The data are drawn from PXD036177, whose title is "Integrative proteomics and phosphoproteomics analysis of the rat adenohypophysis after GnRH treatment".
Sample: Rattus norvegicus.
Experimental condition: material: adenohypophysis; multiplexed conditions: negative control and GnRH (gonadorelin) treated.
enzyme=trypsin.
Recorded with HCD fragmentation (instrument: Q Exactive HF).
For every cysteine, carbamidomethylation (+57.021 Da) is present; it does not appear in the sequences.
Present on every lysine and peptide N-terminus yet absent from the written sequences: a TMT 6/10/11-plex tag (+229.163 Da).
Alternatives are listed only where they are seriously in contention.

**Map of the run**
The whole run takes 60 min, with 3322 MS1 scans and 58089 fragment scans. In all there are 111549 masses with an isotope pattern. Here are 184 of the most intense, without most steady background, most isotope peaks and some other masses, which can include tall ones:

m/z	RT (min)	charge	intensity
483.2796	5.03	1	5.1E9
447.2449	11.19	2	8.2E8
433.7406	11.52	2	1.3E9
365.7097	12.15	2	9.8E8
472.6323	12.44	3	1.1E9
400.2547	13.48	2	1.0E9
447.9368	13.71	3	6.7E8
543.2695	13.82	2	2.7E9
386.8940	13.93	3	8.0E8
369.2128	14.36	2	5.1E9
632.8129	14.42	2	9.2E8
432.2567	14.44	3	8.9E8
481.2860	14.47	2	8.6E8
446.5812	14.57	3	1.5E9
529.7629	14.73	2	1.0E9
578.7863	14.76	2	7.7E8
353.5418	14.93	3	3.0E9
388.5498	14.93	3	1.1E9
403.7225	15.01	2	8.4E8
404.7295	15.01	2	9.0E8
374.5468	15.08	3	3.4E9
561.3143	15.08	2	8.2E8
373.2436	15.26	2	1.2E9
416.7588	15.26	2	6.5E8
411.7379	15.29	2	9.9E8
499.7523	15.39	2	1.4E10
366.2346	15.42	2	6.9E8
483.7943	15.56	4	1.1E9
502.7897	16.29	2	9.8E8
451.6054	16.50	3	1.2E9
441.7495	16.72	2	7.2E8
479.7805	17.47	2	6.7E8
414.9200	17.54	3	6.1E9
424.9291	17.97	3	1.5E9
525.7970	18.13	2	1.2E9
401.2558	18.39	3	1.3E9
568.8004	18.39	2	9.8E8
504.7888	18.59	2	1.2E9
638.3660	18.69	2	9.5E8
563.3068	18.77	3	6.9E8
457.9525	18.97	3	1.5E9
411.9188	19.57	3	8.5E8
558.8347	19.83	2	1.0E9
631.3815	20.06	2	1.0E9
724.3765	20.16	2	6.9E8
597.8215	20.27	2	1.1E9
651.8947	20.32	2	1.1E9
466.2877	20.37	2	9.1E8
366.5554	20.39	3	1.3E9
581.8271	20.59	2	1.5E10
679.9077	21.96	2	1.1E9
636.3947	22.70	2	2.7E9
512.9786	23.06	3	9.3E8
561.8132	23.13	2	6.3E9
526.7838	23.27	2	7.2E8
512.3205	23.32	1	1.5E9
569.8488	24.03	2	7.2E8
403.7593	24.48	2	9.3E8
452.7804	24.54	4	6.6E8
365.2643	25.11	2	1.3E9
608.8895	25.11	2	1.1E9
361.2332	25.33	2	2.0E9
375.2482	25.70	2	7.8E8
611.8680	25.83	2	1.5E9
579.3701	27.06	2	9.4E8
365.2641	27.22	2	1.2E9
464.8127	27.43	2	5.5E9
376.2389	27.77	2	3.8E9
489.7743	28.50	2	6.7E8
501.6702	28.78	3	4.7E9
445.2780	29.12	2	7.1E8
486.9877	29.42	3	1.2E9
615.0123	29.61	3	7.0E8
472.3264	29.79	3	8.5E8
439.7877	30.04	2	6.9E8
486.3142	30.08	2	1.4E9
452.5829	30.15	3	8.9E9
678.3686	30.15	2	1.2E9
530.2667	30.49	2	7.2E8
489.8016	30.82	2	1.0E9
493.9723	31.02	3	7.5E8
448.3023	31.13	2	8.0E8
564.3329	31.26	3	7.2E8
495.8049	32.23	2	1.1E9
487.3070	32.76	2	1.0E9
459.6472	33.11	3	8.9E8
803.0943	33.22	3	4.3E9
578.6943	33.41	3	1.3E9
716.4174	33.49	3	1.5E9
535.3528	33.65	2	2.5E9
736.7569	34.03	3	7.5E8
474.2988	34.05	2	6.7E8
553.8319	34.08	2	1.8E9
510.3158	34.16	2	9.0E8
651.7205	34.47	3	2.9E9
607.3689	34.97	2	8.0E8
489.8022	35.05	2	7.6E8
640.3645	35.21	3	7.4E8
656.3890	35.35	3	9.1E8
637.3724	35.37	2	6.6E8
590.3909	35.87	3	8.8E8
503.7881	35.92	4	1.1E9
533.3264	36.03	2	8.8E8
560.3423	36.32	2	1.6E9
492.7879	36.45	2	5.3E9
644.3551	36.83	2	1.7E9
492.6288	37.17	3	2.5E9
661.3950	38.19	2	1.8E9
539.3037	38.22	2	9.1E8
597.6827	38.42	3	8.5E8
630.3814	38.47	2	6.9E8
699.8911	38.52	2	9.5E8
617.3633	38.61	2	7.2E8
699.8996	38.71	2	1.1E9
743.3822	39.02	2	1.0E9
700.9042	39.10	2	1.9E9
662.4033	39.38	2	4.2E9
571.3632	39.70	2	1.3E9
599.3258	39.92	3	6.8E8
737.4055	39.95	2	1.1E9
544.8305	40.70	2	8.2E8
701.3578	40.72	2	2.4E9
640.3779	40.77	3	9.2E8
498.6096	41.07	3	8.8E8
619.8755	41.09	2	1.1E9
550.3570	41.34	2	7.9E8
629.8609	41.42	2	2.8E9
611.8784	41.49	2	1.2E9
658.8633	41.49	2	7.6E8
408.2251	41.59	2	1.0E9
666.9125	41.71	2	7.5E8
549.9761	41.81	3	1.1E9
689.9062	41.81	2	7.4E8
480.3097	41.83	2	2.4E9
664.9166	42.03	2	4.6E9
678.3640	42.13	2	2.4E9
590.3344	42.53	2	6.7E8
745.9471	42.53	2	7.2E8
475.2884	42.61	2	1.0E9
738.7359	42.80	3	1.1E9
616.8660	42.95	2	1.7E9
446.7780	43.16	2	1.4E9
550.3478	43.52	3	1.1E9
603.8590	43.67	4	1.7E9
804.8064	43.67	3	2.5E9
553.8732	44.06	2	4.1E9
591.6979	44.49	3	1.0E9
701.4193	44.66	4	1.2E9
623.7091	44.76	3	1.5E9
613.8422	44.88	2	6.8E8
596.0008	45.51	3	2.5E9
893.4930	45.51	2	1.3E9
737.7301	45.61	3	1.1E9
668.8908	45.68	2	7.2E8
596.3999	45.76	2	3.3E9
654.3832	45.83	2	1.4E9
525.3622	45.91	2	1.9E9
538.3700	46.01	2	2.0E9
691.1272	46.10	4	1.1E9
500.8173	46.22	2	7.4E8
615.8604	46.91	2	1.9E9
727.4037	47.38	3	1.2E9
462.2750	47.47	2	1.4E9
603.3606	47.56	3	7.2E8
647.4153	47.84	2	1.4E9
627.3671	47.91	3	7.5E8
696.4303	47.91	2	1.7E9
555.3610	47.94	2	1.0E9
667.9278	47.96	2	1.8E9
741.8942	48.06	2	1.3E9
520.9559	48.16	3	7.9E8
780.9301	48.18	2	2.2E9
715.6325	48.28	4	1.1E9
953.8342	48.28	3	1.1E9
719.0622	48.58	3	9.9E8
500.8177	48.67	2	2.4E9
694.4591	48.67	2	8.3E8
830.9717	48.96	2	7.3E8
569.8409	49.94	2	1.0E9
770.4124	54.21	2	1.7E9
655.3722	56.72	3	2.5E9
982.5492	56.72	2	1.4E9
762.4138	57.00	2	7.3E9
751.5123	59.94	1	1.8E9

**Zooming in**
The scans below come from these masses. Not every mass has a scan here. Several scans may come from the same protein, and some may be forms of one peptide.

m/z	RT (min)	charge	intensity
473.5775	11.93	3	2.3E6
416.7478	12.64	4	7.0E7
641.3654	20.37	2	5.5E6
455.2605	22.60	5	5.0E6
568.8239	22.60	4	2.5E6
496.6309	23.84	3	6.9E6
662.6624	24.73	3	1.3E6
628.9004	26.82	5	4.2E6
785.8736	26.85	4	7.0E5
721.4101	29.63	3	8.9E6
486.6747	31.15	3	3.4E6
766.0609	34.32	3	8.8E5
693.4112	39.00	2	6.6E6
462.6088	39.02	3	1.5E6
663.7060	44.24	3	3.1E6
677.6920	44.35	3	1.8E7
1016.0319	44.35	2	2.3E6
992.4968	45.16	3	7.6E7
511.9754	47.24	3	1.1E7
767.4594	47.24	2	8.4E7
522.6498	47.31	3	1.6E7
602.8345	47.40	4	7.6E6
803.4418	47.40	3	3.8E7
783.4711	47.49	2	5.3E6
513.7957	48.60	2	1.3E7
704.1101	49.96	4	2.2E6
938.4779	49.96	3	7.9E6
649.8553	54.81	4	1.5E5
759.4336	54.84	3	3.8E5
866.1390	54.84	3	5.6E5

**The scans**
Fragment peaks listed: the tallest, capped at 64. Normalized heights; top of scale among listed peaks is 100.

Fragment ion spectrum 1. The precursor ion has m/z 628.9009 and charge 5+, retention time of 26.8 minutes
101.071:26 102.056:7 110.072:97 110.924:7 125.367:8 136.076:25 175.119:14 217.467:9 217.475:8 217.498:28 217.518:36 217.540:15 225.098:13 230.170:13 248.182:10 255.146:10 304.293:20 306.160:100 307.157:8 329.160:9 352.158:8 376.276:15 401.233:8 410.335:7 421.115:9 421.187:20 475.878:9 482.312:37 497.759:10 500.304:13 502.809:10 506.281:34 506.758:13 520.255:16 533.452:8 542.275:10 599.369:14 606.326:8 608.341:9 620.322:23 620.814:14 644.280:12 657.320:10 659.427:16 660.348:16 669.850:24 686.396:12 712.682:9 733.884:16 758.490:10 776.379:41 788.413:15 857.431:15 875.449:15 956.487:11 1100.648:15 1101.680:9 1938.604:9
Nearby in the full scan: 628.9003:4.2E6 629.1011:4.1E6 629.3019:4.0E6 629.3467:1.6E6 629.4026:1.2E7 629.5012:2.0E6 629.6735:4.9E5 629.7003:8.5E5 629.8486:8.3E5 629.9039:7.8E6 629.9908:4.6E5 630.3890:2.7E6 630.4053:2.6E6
Possible identities:
#1 FEPGQSHAGVVQYSHNQMQEHVDMR (confidence 99%)
Source protein: Collagen alpha-1(VI) chain (Col6a1, D3ZUL3)
Labelled peaks:
- y2+, 306.160
- Imm-H, 110.072
- b2+, 506.281
- Imm-Q, 101.071
- Imm-Y, 136.076
- b11++, 669.850
- b10++, 620.322
- y3+, 421.187
- y4+, 520.255
- b4+, 660.348
- b12++, 733.884
- b6-H2O+, 857.431
- b6+, 875.449
- b5+, 788.413
- y1+, 175.119
- b7++, 506.758
- whole tag, 230.170
- int(SH), 225.098
- y10++, 644.280
- y5+, 657.320
- b8++, 542.275
- b7-H2O++, 497.759
- y5++, 329.160
- Imm-E, 102.056

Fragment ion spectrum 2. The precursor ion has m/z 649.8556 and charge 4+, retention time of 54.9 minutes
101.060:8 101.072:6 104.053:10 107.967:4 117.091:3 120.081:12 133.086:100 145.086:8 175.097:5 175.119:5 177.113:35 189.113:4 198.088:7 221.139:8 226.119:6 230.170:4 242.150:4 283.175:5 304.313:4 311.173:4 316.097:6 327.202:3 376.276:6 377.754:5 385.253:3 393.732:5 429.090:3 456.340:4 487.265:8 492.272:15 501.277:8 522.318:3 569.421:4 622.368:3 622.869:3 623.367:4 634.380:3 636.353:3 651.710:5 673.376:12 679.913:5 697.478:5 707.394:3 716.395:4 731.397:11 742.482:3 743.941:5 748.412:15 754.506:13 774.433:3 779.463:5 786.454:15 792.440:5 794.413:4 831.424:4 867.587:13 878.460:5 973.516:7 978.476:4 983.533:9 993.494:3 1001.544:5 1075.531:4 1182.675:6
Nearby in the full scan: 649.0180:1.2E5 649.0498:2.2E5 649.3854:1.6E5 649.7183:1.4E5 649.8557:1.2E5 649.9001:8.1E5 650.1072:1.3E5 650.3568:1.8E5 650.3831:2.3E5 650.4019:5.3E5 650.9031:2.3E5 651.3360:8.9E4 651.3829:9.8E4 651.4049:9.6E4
Possible identities:
#1 SFAVGTLAESIQGLGAASAQFVSR (confidence 90%)
Source protein: Importin 4 (Predicted), isoform CRA_b (Ipo4, A6KH24)
Labelled peaks:
- Imm-F, 120.081
- b5-H2O+, 673.376
- y20-NH3++, 973.516
- Imm-Q, 101.072
- b6+, 792.440
- y1+, 175.119
- y7+, 794.413
- whole tag, 230.170
- b6-H2O+, 774.433
- y10+, 993.494
- y6+, 707.394
- b4+, 634.380
- y5+, 636.353

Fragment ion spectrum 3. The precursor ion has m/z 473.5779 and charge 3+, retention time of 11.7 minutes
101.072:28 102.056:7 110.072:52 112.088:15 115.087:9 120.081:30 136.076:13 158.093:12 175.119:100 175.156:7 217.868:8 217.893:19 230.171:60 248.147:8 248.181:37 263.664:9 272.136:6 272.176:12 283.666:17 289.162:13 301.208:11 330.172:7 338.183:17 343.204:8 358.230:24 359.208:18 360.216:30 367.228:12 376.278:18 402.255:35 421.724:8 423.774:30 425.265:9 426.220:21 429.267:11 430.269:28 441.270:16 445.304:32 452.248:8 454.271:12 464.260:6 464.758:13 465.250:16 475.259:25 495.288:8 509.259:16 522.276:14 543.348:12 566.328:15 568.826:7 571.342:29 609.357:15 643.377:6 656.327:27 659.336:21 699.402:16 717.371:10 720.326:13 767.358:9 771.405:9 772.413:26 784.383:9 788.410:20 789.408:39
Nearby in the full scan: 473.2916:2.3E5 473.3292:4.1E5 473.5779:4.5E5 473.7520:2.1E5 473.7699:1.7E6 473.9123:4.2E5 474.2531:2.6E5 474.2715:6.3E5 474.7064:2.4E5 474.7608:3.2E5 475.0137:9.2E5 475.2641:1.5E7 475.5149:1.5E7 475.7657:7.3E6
Possible identities:
#1 QNVQFM[Oxidation]HNR (confidence 99%)
Source protein: ubiquitinyl hydrolase 1 (Usp9x, A0A0G2K2C7)
Labelled peaks:
- y1+, 175.119
- whole tag, 230.171
- Imm-H, 110.072
- Imm-F, 120.081
- b3+, 571.342
- Imm-Q, 101.072
- y5-CH4SO+, 656.327
- b1+, 358.230
- y3+, 426.220
- b4+, 699.402
- y4-CH4SO+, 509.259
- Imm-R-NH3, 112.088
- y5+, 720.326
- y2+, 289.162
- y1-NH3+, 158.093
- a3+, 543.348
- y6-CH4SO+, 784.383
- p-CH4SO+++, 452.248
- y2-NH3+, 272.136

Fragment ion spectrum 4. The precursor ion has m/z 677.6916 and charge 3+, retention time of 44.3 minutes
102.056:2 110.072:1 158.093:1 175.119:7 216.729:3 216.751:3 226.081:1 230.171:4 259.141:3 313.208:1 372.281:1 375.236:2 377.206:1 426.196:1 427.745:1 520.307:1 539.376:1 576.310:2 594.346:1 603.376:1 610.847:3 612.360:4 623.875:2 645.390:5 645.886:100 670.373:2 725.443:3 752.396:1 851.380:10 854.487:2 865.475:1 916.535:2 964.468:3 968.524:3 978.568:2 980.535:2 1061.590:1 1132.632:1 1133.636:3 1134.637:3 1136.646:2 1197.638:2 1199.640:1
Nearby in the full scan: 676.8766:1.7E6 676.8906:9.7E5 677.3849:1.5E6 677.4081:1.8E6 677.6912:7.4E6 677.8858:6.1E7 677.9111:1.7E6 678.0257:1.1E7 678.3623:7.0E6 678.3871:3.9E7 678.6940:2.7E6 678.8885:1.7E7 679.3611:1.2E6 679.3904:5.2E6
Possible identities:
#1 TPPSLENVLPQCYQR (confidence 99%)
Source protein: Zinc transporter 7 (Slc30a7, Q5BJM8)
Labelled peaks:
- y6+, 851.380
- y1+, 175.119
- whole tag, 230.171
- b4+, 612.360
- b5+, 725.443
- y7+, 964.468
- b7+, 968.524
- b6+, 854.487
- Imm-E, 102.056
- b4-H2O+, 594.346
- y6++, 426.196
- y1-NH3+, 158.093

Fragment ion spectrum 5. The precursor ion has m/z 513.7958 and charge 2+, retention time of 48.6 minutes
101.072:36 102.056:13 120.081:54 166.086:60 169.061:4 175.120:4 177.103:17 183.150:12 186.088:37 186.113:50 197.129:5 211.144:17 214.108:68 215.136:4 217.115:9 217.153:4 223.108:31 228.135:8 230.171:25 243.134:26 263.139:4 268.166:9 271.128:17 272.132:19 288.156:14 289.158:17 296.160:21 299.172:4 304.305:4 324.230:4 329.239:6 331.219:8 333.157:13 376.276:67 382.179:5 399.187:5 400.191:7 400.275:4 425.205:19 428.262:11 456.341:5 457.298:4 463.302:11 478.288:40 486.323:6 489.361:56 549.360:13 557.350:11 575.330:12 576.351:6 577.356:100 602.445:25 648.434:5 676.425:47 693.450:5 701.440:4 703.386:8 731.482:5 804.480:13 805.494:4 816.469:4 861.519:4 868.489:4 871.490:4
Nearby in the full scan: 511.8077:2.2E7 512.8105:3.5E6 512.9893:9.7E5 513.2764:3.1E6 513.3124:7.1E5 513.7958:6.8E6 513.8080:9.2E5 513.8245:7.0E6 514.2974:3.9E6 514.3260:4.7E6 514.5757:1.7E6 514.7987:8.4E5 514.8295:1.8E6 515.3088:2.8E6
Possible identities: unassigned

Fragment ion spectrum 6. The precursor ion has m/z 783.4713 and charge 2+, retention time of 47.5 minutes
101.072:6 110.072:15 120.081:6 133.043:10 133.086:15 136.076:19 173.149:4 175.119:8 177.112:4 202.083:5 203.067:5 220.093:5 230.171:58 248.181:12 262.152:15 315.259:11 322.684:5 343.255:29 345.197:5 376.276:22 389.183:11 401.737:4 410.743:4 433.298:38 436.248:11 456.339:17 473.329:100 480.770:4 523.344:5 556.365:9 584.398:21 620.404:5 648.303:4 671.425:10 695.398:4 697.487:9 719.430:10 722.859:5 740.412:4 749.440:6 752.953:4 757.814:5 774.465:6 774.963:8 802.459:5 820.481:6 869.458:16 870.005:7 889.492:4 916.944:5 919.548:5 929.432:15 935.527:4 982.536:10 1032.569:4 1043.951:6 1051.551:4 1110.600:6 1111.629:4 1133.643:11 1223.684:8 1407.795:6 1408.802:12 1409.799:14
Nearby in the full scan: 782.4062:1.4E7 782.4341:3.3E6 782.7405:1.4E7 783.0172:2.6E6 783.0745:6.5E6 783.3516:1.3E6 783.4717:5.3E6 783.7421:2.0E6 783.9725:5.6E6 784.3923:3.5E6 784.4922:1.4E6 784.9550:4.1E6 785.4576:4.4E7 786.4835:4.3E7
Possible identities:
#1 LLQISSFN[Deamidated]GK (confidence 99%)
Source protein: ubiquitinyl hydrolase 1 (Usp9x, A0A0G2K2C7)
Labelled peaks:
- whole tag, 230.171
- y2+, 433.298
- b1+, 343.255
- y1+, 376.276
- b3+, 584.398
- b2+, 456.339
- y6+, 869.458
- b8+, 1133.643
- a1+, 315.259
- y7+, 982.536
- b4+, 697.487
- y9+, 1223.684
- p-NH3++, 774.963
- Imm-F, 120.081
- Imm-Q, 101.072
- p-H2O++, 774.465
- y8+, 1110.600
- y4+, 695.398

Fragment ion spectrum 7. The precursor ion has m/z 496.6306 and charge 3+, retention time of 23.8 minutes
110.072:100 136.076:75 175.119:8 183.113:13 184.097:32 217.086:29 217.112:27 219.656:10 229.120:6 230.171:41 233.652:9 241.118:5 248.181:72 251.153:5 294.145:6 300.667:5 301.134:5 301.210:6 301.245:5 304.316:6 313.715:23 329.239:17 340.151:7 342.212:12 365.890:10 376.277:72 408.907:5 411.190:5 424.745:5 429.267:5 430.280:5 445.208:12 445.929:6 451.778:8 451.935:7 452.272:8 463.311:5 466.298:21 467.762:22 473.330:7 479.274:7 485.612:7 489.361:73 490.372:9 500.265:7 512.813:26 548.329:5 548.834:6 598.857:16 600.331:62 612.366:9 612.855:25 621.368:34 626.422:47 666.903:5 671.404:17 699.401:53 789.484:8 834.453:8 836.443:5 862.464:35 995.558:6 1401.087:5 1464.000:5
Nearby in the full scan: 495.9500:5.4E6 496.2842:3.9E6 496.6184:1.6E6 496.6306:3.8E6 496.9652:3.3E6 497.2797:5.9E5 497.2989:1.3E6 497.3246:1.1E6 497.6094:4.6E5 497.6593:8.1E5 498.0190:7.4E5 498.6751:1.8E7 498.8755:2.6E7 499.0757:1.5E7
Possible identities:
#1 AQGNVYHLK (confidence 99%)
Source protein: LIM domain only 4 (Lmo4, A0ABK0LM80)
Labelled peaks:
- Imm-H, 110.072
- Imm-Y, 136.076
- y2+, 489.361
- y1+, 376.277
- b4+, 600.331
- b5+, 699.401
- y3+, 626.422
- whole tag, 230.171
- b6+, 862.464
- y3++, 313.715
- a5+, 671.404
- y4+, 789.484
- b7++, 500.265
- b1+, 301.210
- b2+, 429.267
- int(HL), 251.153

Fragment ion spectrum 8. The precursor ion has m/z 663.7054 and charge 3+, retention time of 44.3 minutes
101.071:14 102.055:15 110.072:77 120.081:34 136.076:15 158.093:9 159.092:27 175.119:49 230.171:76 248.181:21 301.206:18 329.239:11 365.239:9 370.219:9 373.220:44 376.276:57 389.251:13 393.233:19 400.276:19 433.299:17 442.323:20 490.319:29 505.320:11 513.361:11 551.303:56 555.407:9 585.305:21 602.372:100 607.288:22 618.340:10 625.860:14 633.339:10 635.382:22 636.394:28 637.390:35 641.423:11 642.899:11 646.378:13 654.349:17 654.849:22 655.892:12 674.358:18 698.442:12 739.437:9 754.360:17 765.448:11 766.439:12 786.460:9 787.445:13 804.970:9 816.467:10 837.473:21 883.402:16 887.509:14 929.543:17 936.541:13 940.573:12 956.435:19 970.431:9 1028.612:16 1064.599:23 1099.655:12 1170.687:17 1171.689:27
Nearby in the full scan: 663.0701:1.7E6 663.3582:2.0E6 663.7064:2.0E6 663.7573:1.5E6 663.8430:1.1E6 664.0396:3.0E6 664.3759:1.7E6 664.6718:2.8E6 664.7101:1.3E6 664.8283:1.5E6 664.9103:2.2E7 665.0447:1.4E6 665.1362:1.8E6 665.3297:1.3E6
Possible identities:
#1 YPIYAVQWHPEK (confidence 99%)
Source protein: Gamma-glutamyl hydrolase (Ggh, Q62867)
Labelled peaks:
- y3+, 602.372
- Imm-H, 110.072
- whole tag, 230.171
- y1+, 376.276
- Imm-W, 159.092
- b7+, 1064.599
- b5+, 837.473
- b1+, 393.233
- Imm-E, 102.055
- Imm-Y, 136.076
- Imm-Q, 101.071
- b6+, 936.541
- b4+, 766.439
- y2+, 505.320
- a1+, 365.239
- y4+, 739.437
- y4++, 370.219
Apparently also in the isolation window: DFDFESANAQFNK, 3+, precursor 664.34. Ions: y2+ 490.319, y3+ 637.390, b4+ 754.360, y4+ 765.448, b5+ 883.402, b6+ 970.431

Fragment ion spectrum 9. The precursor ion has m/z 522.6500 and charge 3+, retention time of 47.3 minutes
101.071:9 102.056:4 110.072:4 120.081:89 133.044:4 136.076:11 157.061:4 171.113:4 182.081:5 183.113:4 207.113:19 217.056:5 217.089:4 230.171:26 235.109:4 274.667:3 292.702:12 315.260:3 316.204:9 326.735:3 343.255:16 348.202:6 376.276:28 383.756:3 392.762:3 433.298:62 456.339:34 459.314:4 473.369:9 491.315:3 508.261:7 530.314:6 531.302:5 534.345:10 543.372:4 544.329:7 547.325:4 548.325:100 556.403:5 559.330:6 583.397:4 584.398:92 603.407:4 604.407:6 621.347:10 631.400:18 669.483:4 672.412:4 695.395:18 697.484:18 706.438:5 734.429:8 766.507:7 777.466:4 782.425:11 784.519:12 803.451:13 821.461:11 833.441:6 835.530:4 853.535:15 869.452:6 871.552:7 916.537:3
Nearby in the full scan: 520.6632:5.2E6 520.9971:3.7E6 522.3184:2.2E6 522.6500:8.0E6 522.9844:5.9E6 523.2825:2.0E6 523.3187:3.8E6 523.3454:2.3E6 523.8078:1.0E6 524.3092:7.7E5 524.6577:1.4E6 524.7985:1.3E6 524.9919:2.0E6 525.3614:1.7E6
Same neutral mass as scan 6, in a different charge state and at about the same time. Recurring here: that scan's b1+, b2+, b3+, b4+, y1+, y2+, y4+ and y6+.
Possible identities:
#1 LLQISSFN[Deamidated]GK (confidence 99%)
Source protein: ubiquitinyl hydrolase 1 (Usp9x, A0A0G2K2C7)
Labelled peaks:
- y3+, 548.325
- b3+, 584.398
- Imm-F, 120.081
- y2+, 433.298
- b2+, 456.339
- y1+, 376.276
- whole tag, 230.171
- int(SF-CO), 207.113
- b4+, 697.484
- y4+, 695.395
- b1+, 343.255
- b6-H2O+, 853.535
- b5+, 784.519
- y5+, 782.425
- Imm-Q, 101.071
- b6+, 871.552
- b5-H2O+, 766.507
- y4++, 348.202
- y6+, 869.452
- y3-H2O+, 530.314
- a3+, 556.403
- y3-NH3+, 531.302
- a4+, 669.483
- int(SF), 235.109
- y3++, 274.667
- a1+, 315.260

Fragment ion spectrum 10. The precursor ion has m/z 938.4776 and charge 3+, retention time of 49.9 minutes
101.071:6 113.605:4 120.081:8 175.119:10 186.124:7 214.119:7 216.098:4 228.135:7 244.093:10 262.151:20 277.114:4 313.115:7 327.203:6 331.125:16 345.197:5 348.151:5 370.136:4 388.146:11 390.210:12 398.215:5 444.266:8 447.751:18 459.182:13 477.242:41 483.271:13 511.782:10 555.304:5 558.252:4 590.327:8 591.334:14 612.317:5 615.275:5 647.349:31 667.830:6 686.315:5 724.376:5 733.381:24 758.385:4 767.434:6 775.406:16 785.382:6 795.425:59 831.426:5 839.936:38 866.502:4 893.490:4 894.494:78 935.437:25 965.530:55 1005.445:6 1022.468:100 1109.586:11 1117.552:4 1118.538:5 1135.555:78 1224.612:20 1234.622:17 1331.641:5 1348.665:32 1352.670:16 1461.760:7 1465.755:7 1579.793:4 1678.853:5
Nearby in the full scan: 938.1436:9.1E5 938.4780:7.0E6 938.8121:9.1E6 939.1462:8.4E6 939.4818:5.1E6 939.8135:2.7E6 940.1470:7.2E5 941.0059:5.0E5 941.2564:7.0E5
Possible identities:
#1 DVFGFVAGSDQLNVISCQGLSQSR (confidence 99%)
Source protein: Collagen alpha-1(VI) chain (Col6a1, D3ZUL3)
Labelled peaks:
- y9+, 1022.468
- b6+, 894.494
- y10+, 1135.555
- b5+, 795.425
- b7+, 965.530
- y4+, 477.242
- y12+, 1348.665
- y6+, 647.349
- y8+, 935.437
- b10+, 1224.612
- y2+, 262.151
- y11+, 1234.622
- b11+, 1352.670
- int(SDQ), 331.125
- y7+, 775.406
- b3+, 591.334
- y3+, 390.210
- int(GSDQ), 388.146
- b9+, 1109.586
- y1+, 175.119
- int(DQ), 244.093
- Imm-F, 120.081
- b2+, 444.266
- y5+, 590.327
- int(LN), 228.135
- int(NV), 214.119
- int(SDQ-H2O), 313.115
- b12+, 1465.755
- int(NV-CO), 186.124
- y13+, 1461.760
- Imm-Q, 101.071
- a5+, 767.434
- int(LNV), 327.203
- y9-NH3+, 1005.445
- b1+, 345.197
- b14+, 1678.853
- y12-NH3+, 1331.641
- y7-NH3+, 758.385
- a6+, 866.502
- b13+, 1579.793
- int(SQ), 216.098
- y10-H2O+, 1117.552

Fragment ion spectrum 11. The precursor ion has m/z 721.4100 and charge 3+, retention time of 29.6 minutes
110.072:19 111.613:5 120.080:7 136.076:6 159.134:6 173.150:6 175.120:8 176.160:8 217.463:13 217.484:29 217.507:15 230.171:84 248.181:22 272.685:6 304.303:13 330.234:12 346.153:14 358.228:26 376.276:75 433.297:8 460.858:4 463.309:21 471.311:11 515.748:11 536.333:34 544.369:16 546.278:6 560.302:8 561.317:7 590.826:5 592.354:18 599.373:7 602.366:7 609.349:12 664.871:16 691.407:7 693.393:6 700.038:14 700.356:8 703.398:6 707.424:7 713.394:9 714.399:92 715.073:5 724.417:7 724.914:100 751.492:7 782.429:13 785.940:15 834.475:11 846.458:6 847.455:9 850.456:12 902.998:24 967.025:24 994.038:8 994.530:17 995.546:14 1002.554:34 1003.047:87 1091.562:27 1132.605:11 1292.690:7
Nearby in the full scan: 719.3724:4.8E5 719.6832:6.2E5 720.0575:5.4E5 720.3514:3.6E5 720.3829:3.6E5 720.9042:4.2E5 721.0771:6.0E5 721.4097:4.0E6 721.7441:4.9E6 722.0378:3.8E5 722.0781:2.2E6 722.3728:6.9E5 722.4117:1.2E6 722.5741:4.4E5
Possible identities:
#1 QLQDKPCLEESK (confidence 99%)
Source protein: Calcium-independent phospholipase A2-gamma (Pnpla8, D3ZRC4)
Labelled peaks:
- y8++, 724.914
- b4+, 714.399
- whole tag, 230.171
- y1+, 376.276
- b5++, 536.333
- y7+, 1091.562
- b1+, 358.228
- y11++, 902.998
- y2+, 463.309
- y3+, 592.354
- b7++, 664.871
- b9++, 785.940
- y9++, 782.429
- b10++, 850.456
- a1+, 330.234
- y5+, 834.475
- b2+, 471.311
- b3+, 599.373
- y7++, 546.278
- y10++, 846.458

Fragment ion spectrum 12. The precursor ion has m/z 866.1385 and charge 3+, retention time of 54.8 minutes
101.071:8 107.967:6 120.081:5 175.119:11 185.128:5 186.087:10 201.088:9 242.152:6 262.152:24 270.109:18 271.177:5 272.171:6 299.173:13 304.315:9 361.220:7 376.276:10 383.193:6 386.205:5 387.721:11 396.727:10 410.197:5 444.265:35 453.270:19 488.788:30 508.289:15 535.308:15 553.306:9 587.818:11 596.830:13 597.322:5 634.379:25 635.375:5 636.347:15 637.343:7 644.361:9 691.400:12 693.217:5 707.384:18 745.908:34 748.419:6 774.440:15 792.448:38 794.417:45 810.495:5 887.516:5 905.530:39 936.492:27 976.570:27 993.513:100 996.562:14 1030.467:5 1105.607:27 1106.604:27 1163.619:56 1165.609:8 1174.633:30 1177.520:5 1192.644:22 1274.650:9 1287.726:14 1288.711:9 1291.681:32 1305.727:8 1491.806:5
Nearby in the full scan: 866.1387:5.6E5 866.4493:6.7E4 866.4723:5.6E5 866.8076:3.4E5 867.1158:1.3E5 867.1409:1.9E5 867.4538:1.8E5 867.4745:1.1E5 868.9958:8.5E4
Same neutral mass as scan 2, at another charge and at about the same time. The peaks in common include that scan's b4+, b6+, y1+, y5+, y6+, y7+ and y10+.
Possible identities:
#1 SFAVGTLAESIQGLGAASAQFVSR (confidence 99%)
Source protein: Importin 4 (Predicted), isoform CRA_b (Ipo4, A6KH24)
Labelled peaks:
- y10+, 993.513
- y12+, 1163.619
- y7+, 794.417
- b7+, 905.530
- b6+, 792.448
- y13+, 1291.681
- b10-H2O+, 1174.633
- b8+, 976.570
- y9+, 936.492
- y11+, 1106.604
- b9+, 1105.607
- b4+, 634.379
- y2+, 262.152
- b10+, 1192.644
- y6+, 707.384
- b6-H2O+, 774.440
- b3+, 535.308
- y5+, 636.347
- y4+, 508.289
- b11-H2O+, 1287.726
- int(IQG), 299.173
- b5+, 691.400
- y1+, 175.119
- int(QG), 186.087
- int(AE), 201.088
- y13-NH3+, 1274.650
- b11+, 1305.727
- Imm-Q, 101.071
- y13-H2O++, 637.343
- y3+, 361.220
- int(IQ), 242.152
- int(SIQG), 386.205
- Imm-F, 120.081
- y15+, 1491.806
- b7-H2O+, 887.516
- int(LA), 185.128

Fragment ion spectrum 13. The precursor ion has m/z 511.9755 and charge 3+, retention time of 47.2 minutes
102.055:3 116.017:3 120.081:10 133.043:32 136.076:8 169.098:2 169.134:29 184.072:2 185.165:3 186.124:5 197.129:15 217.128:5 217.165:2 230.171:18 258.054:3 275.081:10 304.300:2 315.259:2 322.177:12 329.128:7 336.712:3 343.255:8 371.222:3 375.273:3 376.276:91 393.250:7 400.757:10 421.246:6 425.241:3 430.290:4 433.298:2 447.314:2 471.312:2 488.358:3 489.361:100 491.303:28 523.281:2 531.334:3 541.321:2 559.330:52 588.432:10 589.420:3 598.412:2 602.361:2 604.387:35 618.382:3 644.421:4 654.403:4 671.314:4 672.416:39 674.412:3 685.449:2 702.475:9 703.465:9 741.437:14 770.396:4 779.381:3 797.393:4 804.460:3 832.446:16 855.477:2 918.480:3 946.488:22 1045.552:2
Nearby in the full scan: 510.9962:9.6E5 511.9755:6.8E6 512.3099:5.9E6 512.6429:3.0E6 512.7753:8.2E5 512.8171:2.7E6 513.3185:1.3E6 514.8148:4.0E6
Possible identities:
#1 LSELCNVLK (confidence 99%)
Source protein: Importin 4 (Predicted), isoform CRA_b (Ipo4, A6KH24)
Labelled peaks:
- y2+, 489.361
- y1+, 376.276
- b3+, 559.330
- b4+, 672.416
- Imm-C(cam), 133.043
- b6+, 946.488
- whole tag, 230.171
- b5+, 832.446
- y3+, 588.432
- int(CN), 275.081
- y4+, 702.475
- b1+, 343.255
- b4-H2O+, 654.403
- b2+, 430.290
- a4+, 644.421
- a3+, 531.334
- Imm-E, 102.055
- b3-H2O+, 541.321
- a1+, 315.259
- y4-NH3+, 685.449
- b7+, 1045.552

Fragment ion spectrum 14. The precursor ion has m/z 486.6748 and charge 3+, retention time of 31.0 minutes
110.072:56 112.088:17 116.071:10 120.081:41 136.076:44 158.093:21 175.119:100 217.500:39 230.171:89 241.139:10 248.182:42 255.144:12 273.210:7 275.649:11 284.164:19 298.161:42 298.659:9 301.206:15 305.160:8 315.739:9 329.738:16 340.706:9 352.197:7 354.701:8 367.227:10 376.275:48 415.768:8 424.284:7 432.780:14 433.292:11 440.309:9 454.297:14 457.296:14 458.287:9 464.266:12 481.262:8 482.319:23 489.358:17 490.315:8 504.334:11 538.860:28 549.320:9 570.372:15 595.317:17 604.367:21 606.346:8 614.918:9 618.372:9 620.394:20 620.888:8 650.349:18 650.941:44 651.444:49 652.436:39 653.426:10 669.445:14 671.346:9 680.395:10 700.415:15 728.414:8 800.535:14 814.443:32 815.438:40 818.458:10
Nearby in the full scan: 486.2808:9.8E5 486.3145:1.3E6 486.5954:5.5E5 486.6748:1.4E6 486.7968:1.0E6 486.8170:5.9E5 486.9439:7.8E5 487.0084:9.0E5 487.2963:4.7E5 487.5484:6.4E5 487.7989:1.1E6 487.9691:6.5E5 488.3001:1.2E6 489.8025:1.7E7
Possible identities:
#1 AKPLTLK (confidence 90%)
Source protein: Opioid growth factor receptor (Ogfr, Q9QXY4)
Labelled peaks:
- whole tag, 230.171
- y1+, 376.275
- y2+, 489.358
- b2++, 329.738
- b1+, 301.206
- y5+, 800.535
- a1+, 273.210

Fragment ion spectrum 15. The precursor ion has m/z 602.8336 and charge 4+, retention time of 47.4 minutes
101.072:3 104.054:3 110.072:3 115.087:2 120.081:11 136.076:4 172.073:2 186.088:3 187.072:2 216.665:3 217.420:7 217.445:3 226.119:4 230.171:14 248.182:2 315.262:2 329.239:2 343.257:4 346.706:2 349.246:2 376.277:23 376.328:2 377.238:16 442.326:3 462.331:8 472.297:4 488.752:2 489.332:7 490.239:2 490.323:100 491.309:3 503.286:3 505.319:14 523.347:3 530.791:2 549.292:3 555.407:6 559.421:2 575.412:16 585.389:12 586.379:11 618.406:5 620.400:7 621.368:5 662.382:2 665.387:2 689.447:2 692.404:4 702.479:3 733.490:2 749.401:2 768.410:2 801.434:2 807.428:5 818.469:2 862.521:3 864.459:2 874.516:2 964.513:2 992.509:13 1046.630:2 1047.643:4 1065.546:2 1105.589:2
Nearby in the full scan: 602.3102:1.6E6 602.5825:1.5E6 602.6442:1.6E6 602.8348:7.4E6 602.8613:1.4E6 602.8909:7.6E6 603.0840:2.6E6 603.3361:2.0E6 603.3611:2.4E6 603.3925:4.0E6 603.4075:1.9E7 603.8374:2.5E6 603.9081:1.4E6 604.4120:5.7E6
Possible identities:
#1 VLLFSDGNSQGATAEAIEK (confidence 99%)
Source protein: Collagen alpha-1(VI) chain (Col6a1, D3ZUL3)
Labelled peaks:
- y1+, 376.277
- whole tag, 230.171
- y2+, 505.319
- Imm-F, 120.081
- b3+, 555.407
- y3+, 618.406
- b2+, 442.326
- b4+, 702.479
- Imm-Q, 101.072
- y5+, 818.469
- y4+, 689.447
- b1+, 329.239

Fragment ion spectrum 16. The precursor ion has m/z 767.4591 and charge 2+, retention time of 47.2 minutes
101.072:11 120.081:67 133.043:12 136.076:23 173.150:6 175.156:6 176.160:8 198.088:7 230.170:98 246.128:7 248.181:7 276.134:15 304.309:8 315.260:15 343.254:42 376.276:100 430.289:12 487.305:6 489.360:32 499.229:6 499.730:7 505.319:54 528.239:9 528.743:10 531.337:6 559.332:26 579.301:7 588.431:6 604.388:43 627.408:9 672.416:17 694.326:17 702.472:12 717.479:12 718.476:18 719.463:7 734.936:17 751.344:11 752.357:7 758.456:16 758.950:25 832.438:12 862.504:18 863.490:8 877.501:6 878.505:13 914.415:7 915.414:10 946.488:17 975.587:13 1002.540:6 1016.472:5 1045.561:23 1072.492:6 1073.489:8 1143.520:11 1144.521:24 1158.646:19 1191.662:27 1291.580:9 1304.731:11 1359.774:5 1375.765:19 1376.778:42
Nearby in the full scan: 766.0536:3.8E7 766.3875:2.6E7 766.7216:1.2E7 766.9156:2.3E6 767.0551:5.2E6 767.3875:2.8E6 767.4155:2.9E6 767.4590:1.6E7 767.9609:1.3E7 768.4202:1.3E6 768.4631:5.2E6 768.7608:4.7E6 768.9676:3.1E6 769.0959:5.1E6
The same neutral mass as scan 13, in a different charge state and at about the same time. The peaks in common include scan 13's b4+, b5+, b6+, b7+, y1+, y2+, y3+ and y4+.
Possible identities:
#1 LSELCNVLK (confidence 99%)
Source protein: Importin 4 (Predicted), isoform CRA_b (Ipo4, A6KH24)
Labelled peaks:
- y1+, 376.276
- whole tag, 230.170
- b1+, 343.254
- y2+, 489.360
- y8+, 1191.662
- b3+, 559.332
- p-NH3++, 758.950
- b7+, 1045.561
- b8+, 1158.646
- y5+, 862.504
- b6+, 946.488
- b4+, 672.416
- p-H2O++, 758.456
- a1+, 315.260
- y6+, 975.587
- y4+, 702.472
- b5+, 832.438
- Imm-C(cam), 133.043
- b2+, 430.289
- y3+, 588.431
- a3+, 531.337

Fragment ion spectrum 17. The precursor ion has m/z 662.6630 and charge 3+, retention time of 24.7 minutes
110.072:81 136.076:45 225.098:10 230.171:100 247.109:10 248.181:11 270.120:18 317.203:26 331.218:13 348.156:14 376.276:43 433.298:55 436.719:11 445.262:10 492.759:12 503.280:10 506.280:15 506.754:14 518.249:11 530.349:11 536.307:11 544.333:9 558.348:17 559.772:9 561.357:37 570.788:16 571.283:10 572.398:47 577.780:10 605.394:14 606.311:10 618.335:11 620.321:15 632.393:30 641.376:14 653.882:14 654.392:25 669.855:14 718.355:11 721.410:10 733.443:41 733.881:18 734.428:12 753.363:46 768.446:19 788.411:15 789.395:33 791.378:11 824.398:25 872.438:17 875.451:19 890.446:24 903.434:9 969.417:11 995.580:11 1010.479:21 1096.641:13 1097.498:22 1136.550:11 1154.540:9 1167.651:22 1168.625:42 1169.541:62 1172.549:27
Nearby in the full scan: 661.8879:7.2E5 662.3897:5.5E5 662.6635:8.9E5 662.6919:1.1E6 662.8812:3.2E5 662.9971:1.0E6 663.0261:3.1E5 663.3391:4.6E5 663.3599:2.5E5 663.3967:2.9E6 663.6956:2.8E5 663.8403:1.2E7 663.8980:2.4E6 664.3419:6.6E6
Relative to scan 1, the neutral mass is about 1154.50 Da lighter. The peaks in common include scan 1's b2+, b5+, b6+, b7++, b10++, b11++ and b12++.
Possible identities:
#1 FEPGQSHAGVVQYSHN (confidence 85%)
Source protein: Collagen alpha-1(VI) chain (Col6a1, D3ZUL3)
Labelled peaks:
- whole tag, 230.171
- Imm-H, 110.072
- Imm-Y, 136.076
- b6+, 875.451
- y2+, 270.120
- b12++, 733.881
- b9++, 570.788
- b2+, 506.280
- b5+, 788.411
- b10++, 620.321
- b7++, 506.754
- b11++, 669.855
- y8+, 903.434

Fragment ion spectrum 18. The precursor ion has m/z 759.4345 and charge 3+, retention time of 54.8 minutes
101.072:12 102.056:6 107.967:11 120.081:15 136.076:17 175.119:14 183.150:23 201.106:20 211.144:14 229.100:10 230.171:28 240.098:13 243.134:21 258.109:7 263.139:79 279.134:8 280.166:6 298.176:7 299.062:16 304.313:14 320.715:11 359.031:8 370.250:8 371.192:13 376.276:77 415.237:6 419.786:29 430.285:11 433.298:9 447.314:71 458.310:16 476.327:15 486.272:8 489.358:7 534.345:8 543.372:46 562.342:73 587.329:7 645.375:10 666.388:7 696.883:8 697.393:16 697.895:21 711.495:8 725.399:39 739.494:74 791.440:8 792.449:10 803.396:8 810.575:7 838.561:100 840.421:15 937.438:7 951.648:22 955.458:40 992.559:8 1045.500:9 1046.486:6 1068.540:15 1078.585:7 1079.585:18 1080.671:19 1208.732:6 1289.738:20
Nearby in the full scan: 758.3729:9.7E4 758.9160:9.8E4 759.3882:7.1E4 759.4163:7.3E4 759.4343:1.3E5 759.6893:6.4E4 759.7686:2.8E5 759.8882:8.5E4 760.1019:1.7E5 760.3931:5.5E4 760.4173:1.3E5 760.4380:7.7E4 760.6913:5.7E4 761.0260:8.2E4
Possible identities:
#1 SLLPVVLEQLDDYN[Deamidated]AK (confidence 99%)
Source protein: Laminin subunit alpha-4 (Lama4, F1LTF8)
Labelled peaks:
- b6+, 838.561
- y1+, 376.276
- b5+, 739.494
- y3+, 562.342
- y2+, 447.314
- b3+, 543.372
- y6+, 955.458
- y4+, 725.399
- whole tag, 230.171
- int(LP-CO), 183.150
- b7+, 951.648
- int(LE), 243.134
- b8+, 1080.671
- Imm-Y, 136.076
- y5+, 840.421
- y7+, 1068.540
- int(LP), 211.144
- int(LEQ), 371.192
- int(EQ-H2O), 240.098
- Imm-Q, 101.072
- b2+, 430.285
- a5+, 711.495
- y6-H2O+, 937.438
- int(EQ), 258.109
- Imm-E, 102.056
- b9+, 1208.732

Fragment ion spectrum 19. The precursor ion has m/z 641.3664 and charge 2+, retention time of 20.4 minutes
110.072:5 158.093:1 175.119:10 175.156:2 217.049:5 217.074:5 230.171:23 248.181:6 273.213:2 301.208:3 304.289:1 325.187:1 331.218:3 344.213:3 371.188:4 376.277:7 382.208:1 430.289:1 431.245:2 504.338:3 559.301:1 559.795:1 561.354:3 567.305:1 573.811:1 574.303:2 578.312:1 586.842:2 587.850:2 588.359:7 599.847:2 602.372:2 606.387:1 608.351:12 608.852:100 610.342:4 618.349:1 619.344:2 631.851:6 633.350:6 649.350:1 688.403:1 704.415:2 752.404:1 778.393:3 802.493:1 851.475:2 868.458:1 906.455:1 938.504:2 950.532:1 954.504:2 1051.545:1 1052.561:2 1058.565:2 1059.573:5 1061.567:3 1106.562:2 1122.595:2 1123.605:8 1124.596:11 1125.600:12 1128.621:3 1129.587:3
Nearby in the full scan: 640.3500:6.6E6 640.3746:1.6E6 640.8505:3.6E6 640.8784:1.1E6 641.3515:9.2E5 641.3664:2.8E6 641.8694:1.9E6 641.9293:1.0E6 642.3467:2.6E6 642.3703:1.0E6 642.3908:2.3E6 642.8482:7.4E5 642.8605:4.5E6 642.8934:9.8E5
Possible identities:
#1 NSFAEQK (confidence 90%)
Source protein: Calcium-independent phospholipase A2-gamma (Pnpla8, D3ZRC4)
Labelled peaks:
- whole tag, 230.171
- y1+, 376.277
- y2+, 504.338
- b5+, 778.393
- b1+, 344.213
- y4+, 704.415
- y6+, 938.504
- b2+, 431.245
- y5+, 851.475
- b4+, 649.350
- b3+, 578.312
- b6+, 906.455

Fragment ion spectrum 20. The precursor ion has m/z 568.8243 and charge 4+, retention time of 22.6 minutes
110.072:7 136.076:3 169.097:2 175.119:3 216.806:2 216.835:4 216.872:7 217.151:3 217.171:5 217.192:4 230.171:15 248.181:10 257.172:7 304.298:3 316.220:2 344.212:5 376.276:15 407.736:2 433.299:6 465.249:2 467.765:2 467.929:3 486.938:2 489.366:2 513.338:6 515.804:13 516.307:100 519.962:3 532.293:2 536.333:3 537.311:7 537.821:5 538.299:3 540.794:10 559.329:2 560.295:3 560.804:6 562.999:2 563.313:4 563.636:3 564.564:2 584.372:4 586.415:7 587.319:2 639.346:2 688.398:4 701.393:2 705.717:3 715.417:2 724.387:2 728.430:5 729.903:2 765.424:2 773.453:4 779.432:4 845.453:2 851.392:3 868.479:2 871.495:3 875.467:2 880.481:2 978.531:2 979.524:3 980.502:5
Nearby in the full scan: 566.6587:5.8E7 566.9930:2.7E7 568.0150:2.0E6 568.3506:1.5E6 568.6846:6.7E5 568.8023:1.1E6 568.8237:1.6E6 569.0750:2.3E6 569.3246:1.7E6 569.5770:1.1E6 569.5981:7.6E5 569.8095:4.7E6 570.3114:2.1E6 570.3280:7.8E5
Possible identities:
#1 RLAEDDKDGVMAHK (confidence 99%)
Source protein: ubiquitinyl hydrolase 1 (Usp9x, A0A0G2K2C7)
Labelled peaks:
- y1+, 376.276
- whole tag, 230.171
- Imm-H, 110.072
- y2++, 257.172
- y2+, 513.338
- y3+, 584.372
- b10++, 779.432
- b8+++, 467.929
- b11+++, 563.636
- y6+, 871.495
- b10+++, 519.962
- b8++, 701.393
- b9+++, 486.938
- p-NH3++++, 564.564
- b9++, 729.903
- b12+++, 587.319
- b5++, 407.736
- y4+, 715.417
- b12++, 880.481
- b6++, 465.249

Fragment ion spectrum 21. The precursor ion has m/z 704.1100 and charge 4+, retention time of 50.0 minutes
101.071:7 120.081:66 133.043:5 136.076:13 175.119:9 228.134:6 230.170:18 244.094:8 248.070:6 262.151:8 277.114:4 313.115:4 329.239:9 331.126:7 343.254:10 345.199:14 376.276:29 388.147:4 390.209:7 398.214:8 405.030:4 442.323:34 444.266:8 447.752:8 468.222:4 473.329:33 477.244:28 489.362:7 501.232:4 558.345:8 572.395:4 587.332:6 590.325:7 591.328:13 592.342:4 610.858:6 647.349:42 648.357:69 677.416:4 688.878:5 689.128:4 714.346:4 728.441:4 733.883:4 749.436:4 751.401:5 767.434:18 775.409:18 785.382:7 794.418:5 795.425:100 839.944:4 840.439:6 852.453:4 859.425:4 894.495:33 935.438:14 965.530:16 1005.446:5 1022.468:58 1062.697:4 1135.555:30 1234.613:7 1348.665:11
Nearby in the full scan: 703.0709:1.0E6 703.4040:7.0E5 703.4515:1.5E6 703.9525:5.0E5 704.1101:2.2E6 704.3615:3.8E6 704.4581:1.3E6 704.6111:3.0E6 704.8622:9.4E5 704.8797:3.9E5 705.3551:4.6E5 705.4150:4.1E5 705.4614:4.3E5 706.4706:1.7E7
The same neutral mass as scan 10, in a different charge state and at about the same time. Shared peaks include that scan's y5+, y6+, y7+, y8+, y9+, y10+, y11+ and y12+.
Possible identities:
#1 DVFGFVAGSDQLNVISCQGLSQSR (confidence 99%)
Source protein: Collagen alpha-1(VI) chain (Col6a1, D3ZUL3)
Labelled peaks:
- b5+, 795.425
- b4+, 648.357
- Imm-F, 120.081
- y9+, 1022.468
- y6+, 647.349
- b6+, 894.495
- y10+, 1135.555
- y4+, 477.244
- a5+, 767.434
- y7+, 775.409
- whole tag, 230.170
- b7+, 965.530
- y8+, 935.438
- b1+, 345.199
- y12+, 1348.665
- y1+, 175.119
- int(DQ), 244.094
- y2+, 262.151
- b2+, 444.266
- y11+, 1234.613
- Imm-Q, 101.071
- y5+, 590.325
- y3+, 390.209
- int(SDQ), 331.126
- int(LN), 228.134
- int(SC), 248.070
- y9-NH3+, 1005.446
- Imm-C(cam), 133.043
- int(SDQ-H2O), 313.115
- int(GSDQ), 388.147
- y8++, 468.222

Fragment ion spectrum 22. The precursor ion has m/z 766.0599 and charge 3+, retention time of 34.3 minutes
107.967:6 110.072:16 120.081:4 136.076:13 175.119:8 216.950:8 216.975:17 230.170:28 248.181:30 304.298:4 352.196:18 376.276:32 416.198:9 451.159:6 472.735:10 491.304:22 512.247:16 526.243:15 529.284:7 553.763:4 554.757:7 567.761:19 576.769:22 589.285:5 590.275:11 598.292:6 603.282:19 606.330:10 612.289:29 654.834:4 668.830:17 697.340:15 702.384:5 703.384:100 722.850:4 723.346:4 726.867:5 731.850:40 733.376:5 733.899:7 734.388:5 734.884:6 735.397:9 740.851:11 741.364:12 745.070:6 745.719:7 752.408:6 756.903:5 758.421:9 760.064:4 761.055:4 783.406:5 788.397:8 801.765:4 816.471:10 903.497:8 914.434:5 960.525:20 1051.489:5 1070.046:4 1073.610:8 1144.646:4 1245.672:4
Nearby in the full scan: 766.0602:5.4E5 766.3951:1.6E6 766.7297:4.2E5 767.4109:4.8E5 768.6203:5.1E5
Possible identities:
#1 Q[Ammonia-loss]HSDSFHTALGSLPDDK (confidence 60%)
Source protein: Importin 4 (Predicted), isoform CRA_b (Ipo4, A6KH24), if the peptide is right
Labelled peaks:
- y4+, 703.384
- b12-H2O++, 731.850
- y1+, 376.276
- b9++, 612.289
- whole tag, 230.170
- b8++, 576.769
- y2+, 491.304
- y7+, 960.525
- b9-H2O++, 603.282
- b8-H2O++, 567.761
- y4++, 352.196
- b10++, 668.830
- Imm-H, 110.072
- b7++, 526.243
- b11++, 697.340
- b12++, 740.851
- y3+, 606.330
- y5+, 816.471
- y8+, 1073.610
- y6+, 903.497
- b13-H2O++, 788.397
- b6+, 914.434
- y12-NH3++, 756.903
- b7+, 1051.489
- p-H2O+++, 760.064
- Imm-F, 120.081
- y9+, 1144.646

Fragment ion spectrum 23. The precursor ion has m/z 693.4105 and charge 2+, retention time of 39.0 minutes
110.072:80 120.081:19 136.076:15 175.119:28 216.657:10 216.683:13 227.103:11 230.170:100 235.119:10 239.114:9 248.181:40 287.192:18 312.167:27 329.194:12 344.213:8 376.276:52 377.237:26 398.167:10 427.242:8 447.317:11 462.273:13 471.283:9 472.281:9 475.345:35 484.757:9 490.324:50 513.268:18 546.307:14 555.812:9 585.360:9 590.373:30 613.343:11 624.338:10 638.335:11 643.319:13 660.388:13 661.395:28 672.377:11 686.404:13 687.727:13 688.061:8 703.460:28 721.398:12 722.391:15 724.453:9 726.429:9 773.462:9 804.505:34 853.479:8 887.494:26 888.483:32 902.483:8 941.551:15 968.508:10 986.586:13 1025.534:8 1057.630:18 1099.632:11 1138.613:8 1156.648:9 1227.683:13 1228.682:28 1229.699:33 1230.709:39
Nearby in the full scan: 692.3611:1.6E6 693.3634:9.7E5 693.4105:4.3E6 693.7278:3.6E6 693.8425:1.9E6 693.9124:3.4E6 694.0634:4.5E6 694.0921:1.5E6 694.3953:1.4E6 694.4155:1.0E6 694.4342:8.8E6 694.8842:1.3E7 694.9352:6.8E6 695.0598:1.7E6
Possible identities:
#1 GPIYLGGVAPGR (confidence 90%)
Source protein: Laminin subunit alpha-4 (Lama4, F1LTF8)
Labelled peaks:
- whole tag, 230.170
- y1+, 175.119
- y3-NH3+, 312.167
- b1+, 287.192
- b9+, 1057.630
- Imm-Y, 136.076
- b4+, 660.388
- b8+, 986.586
- y3+, 329.194
- y7+, 613.343
- y11+, 1099.632
- y8+, 726.429

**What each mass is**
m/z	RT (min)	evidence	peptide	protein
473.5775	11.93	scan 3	QNVQFM[Oxidation]HNR	Usp9x
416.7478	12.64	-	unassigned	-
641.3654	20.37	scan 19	NSFAEQK	Pnpla8
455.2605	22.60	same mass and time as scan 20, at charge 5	RLAEDDKDGVMAHK	Usp9x
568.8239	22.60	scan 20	RLAEDDKDGVMAHK	Usp9x
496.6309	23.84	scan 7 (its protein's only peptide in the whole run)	AQGNVYHLK	Lmo4 (rests on one peptide)
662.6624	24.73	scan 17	FEPGQSHAGVVQYSHN	Col6a1
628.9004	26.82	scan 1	FEPGQSHAGVVQYSHNQMQEHVDMR	Col6a1
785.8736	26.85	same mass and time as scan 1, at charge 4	FEPGQSHAGVVQYSHNQMQEHVDMR	Col6a1
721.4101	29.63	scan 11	QLQDKPCLEESK	Pnpla8
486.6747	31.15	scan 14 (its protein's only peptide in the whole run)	AKPLTLK	Ogfr (rests on one peptide)
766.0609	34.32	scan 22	Q[Ammonia-loss]HSDSFHTALGSLPDDK (uncertain)	Ipo4, if the peptide is right
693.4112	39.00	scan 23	GPIYLGGVAPGR	Lama4
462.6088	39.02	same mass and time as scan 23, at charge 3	GPIYLGGVAPGR	Lama4
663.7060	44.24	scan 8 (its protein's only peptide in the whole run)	YPIYAVQWHPEK	Ggh (rests on one peptide)
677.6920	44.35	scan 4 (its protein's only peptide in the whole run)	TPPSLENVLPQCYQR	Slc30a7 (rests on one peptide)
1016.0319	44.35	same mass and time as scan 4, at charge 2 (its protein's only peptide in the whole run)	TPPSLENVLPQCYQR	Slc30a7 (rests on one peptide)
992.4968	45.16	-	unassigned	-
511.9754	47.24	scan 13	LSELCNVLK	Ipo4
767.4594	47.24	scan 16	LSELCNVLK	Ipo4
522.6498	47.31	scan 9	LLQISSFN[Deamidated]GK	Usp9x
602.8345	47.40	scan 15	VLLFSDGNSQGATAEAIEK	Col6a1
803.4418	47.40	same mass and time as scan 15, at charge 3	VLLFSDGNSQGATAEAIEK	Col6a1
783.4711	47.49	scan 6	LLQISSFN[Deamidated]GK	Usp9x
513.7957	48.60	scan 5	unassigned	-
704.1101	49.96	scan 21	DVFGFVAGSDQLNVISCQGLSQSR	Col6a1
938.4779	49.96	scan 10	DVFGFVAGSDQLNVISCQGLSQSR	Col6a1
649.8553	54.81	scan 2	SFAVGTLAESIQGLGAASAQFVSR	Ipo4
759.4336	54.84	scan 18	SLLPVVLEQLDDYN[Deamidated]AK	Lama4
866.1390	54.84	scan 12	SFAVGTLAESIQGLGAASAQFVSR	Ipo4

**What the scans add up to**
- Scans 1, 10, 15, 17 and 21: 4 peptides of Collagen alpha-1(VI) chain (Col6a1, D3ZUL3). These scans cover residues 661-685, 766-789 and 945-963 of its 1034 residues.
- Scans 2, 12, 13 and 16: 2 peptides of Importin 4 (Predicted), isoform CRA_b (Ipo4, A6KH24). These scans cover residues 794-802 and 876-899 of its 1081 residues. Scan 22 may belong here too.
- Scans 3, 6, 9 and 20: 3 peptides of ubiquitinyl hydrolase 1 (Usp9x, A0A0G2K2C7). These scans cover residues 342-351, 493-506 and 1999-2007 of its 2559 residues.
- Scans 11 and 19: 2 peptides of Calcium-independent phospholipase A2-gamma (Pnpla8, D3ZRC4). These scans cover residues 166-172 and 227-238 of its 776 residues.
- Scans 18 and 23: 2 peptides of Laminin subunit alpha-4 (Lama4, F1LTF8). These scans cover residues 462-477 and 1584-1595 of its 1817 residues.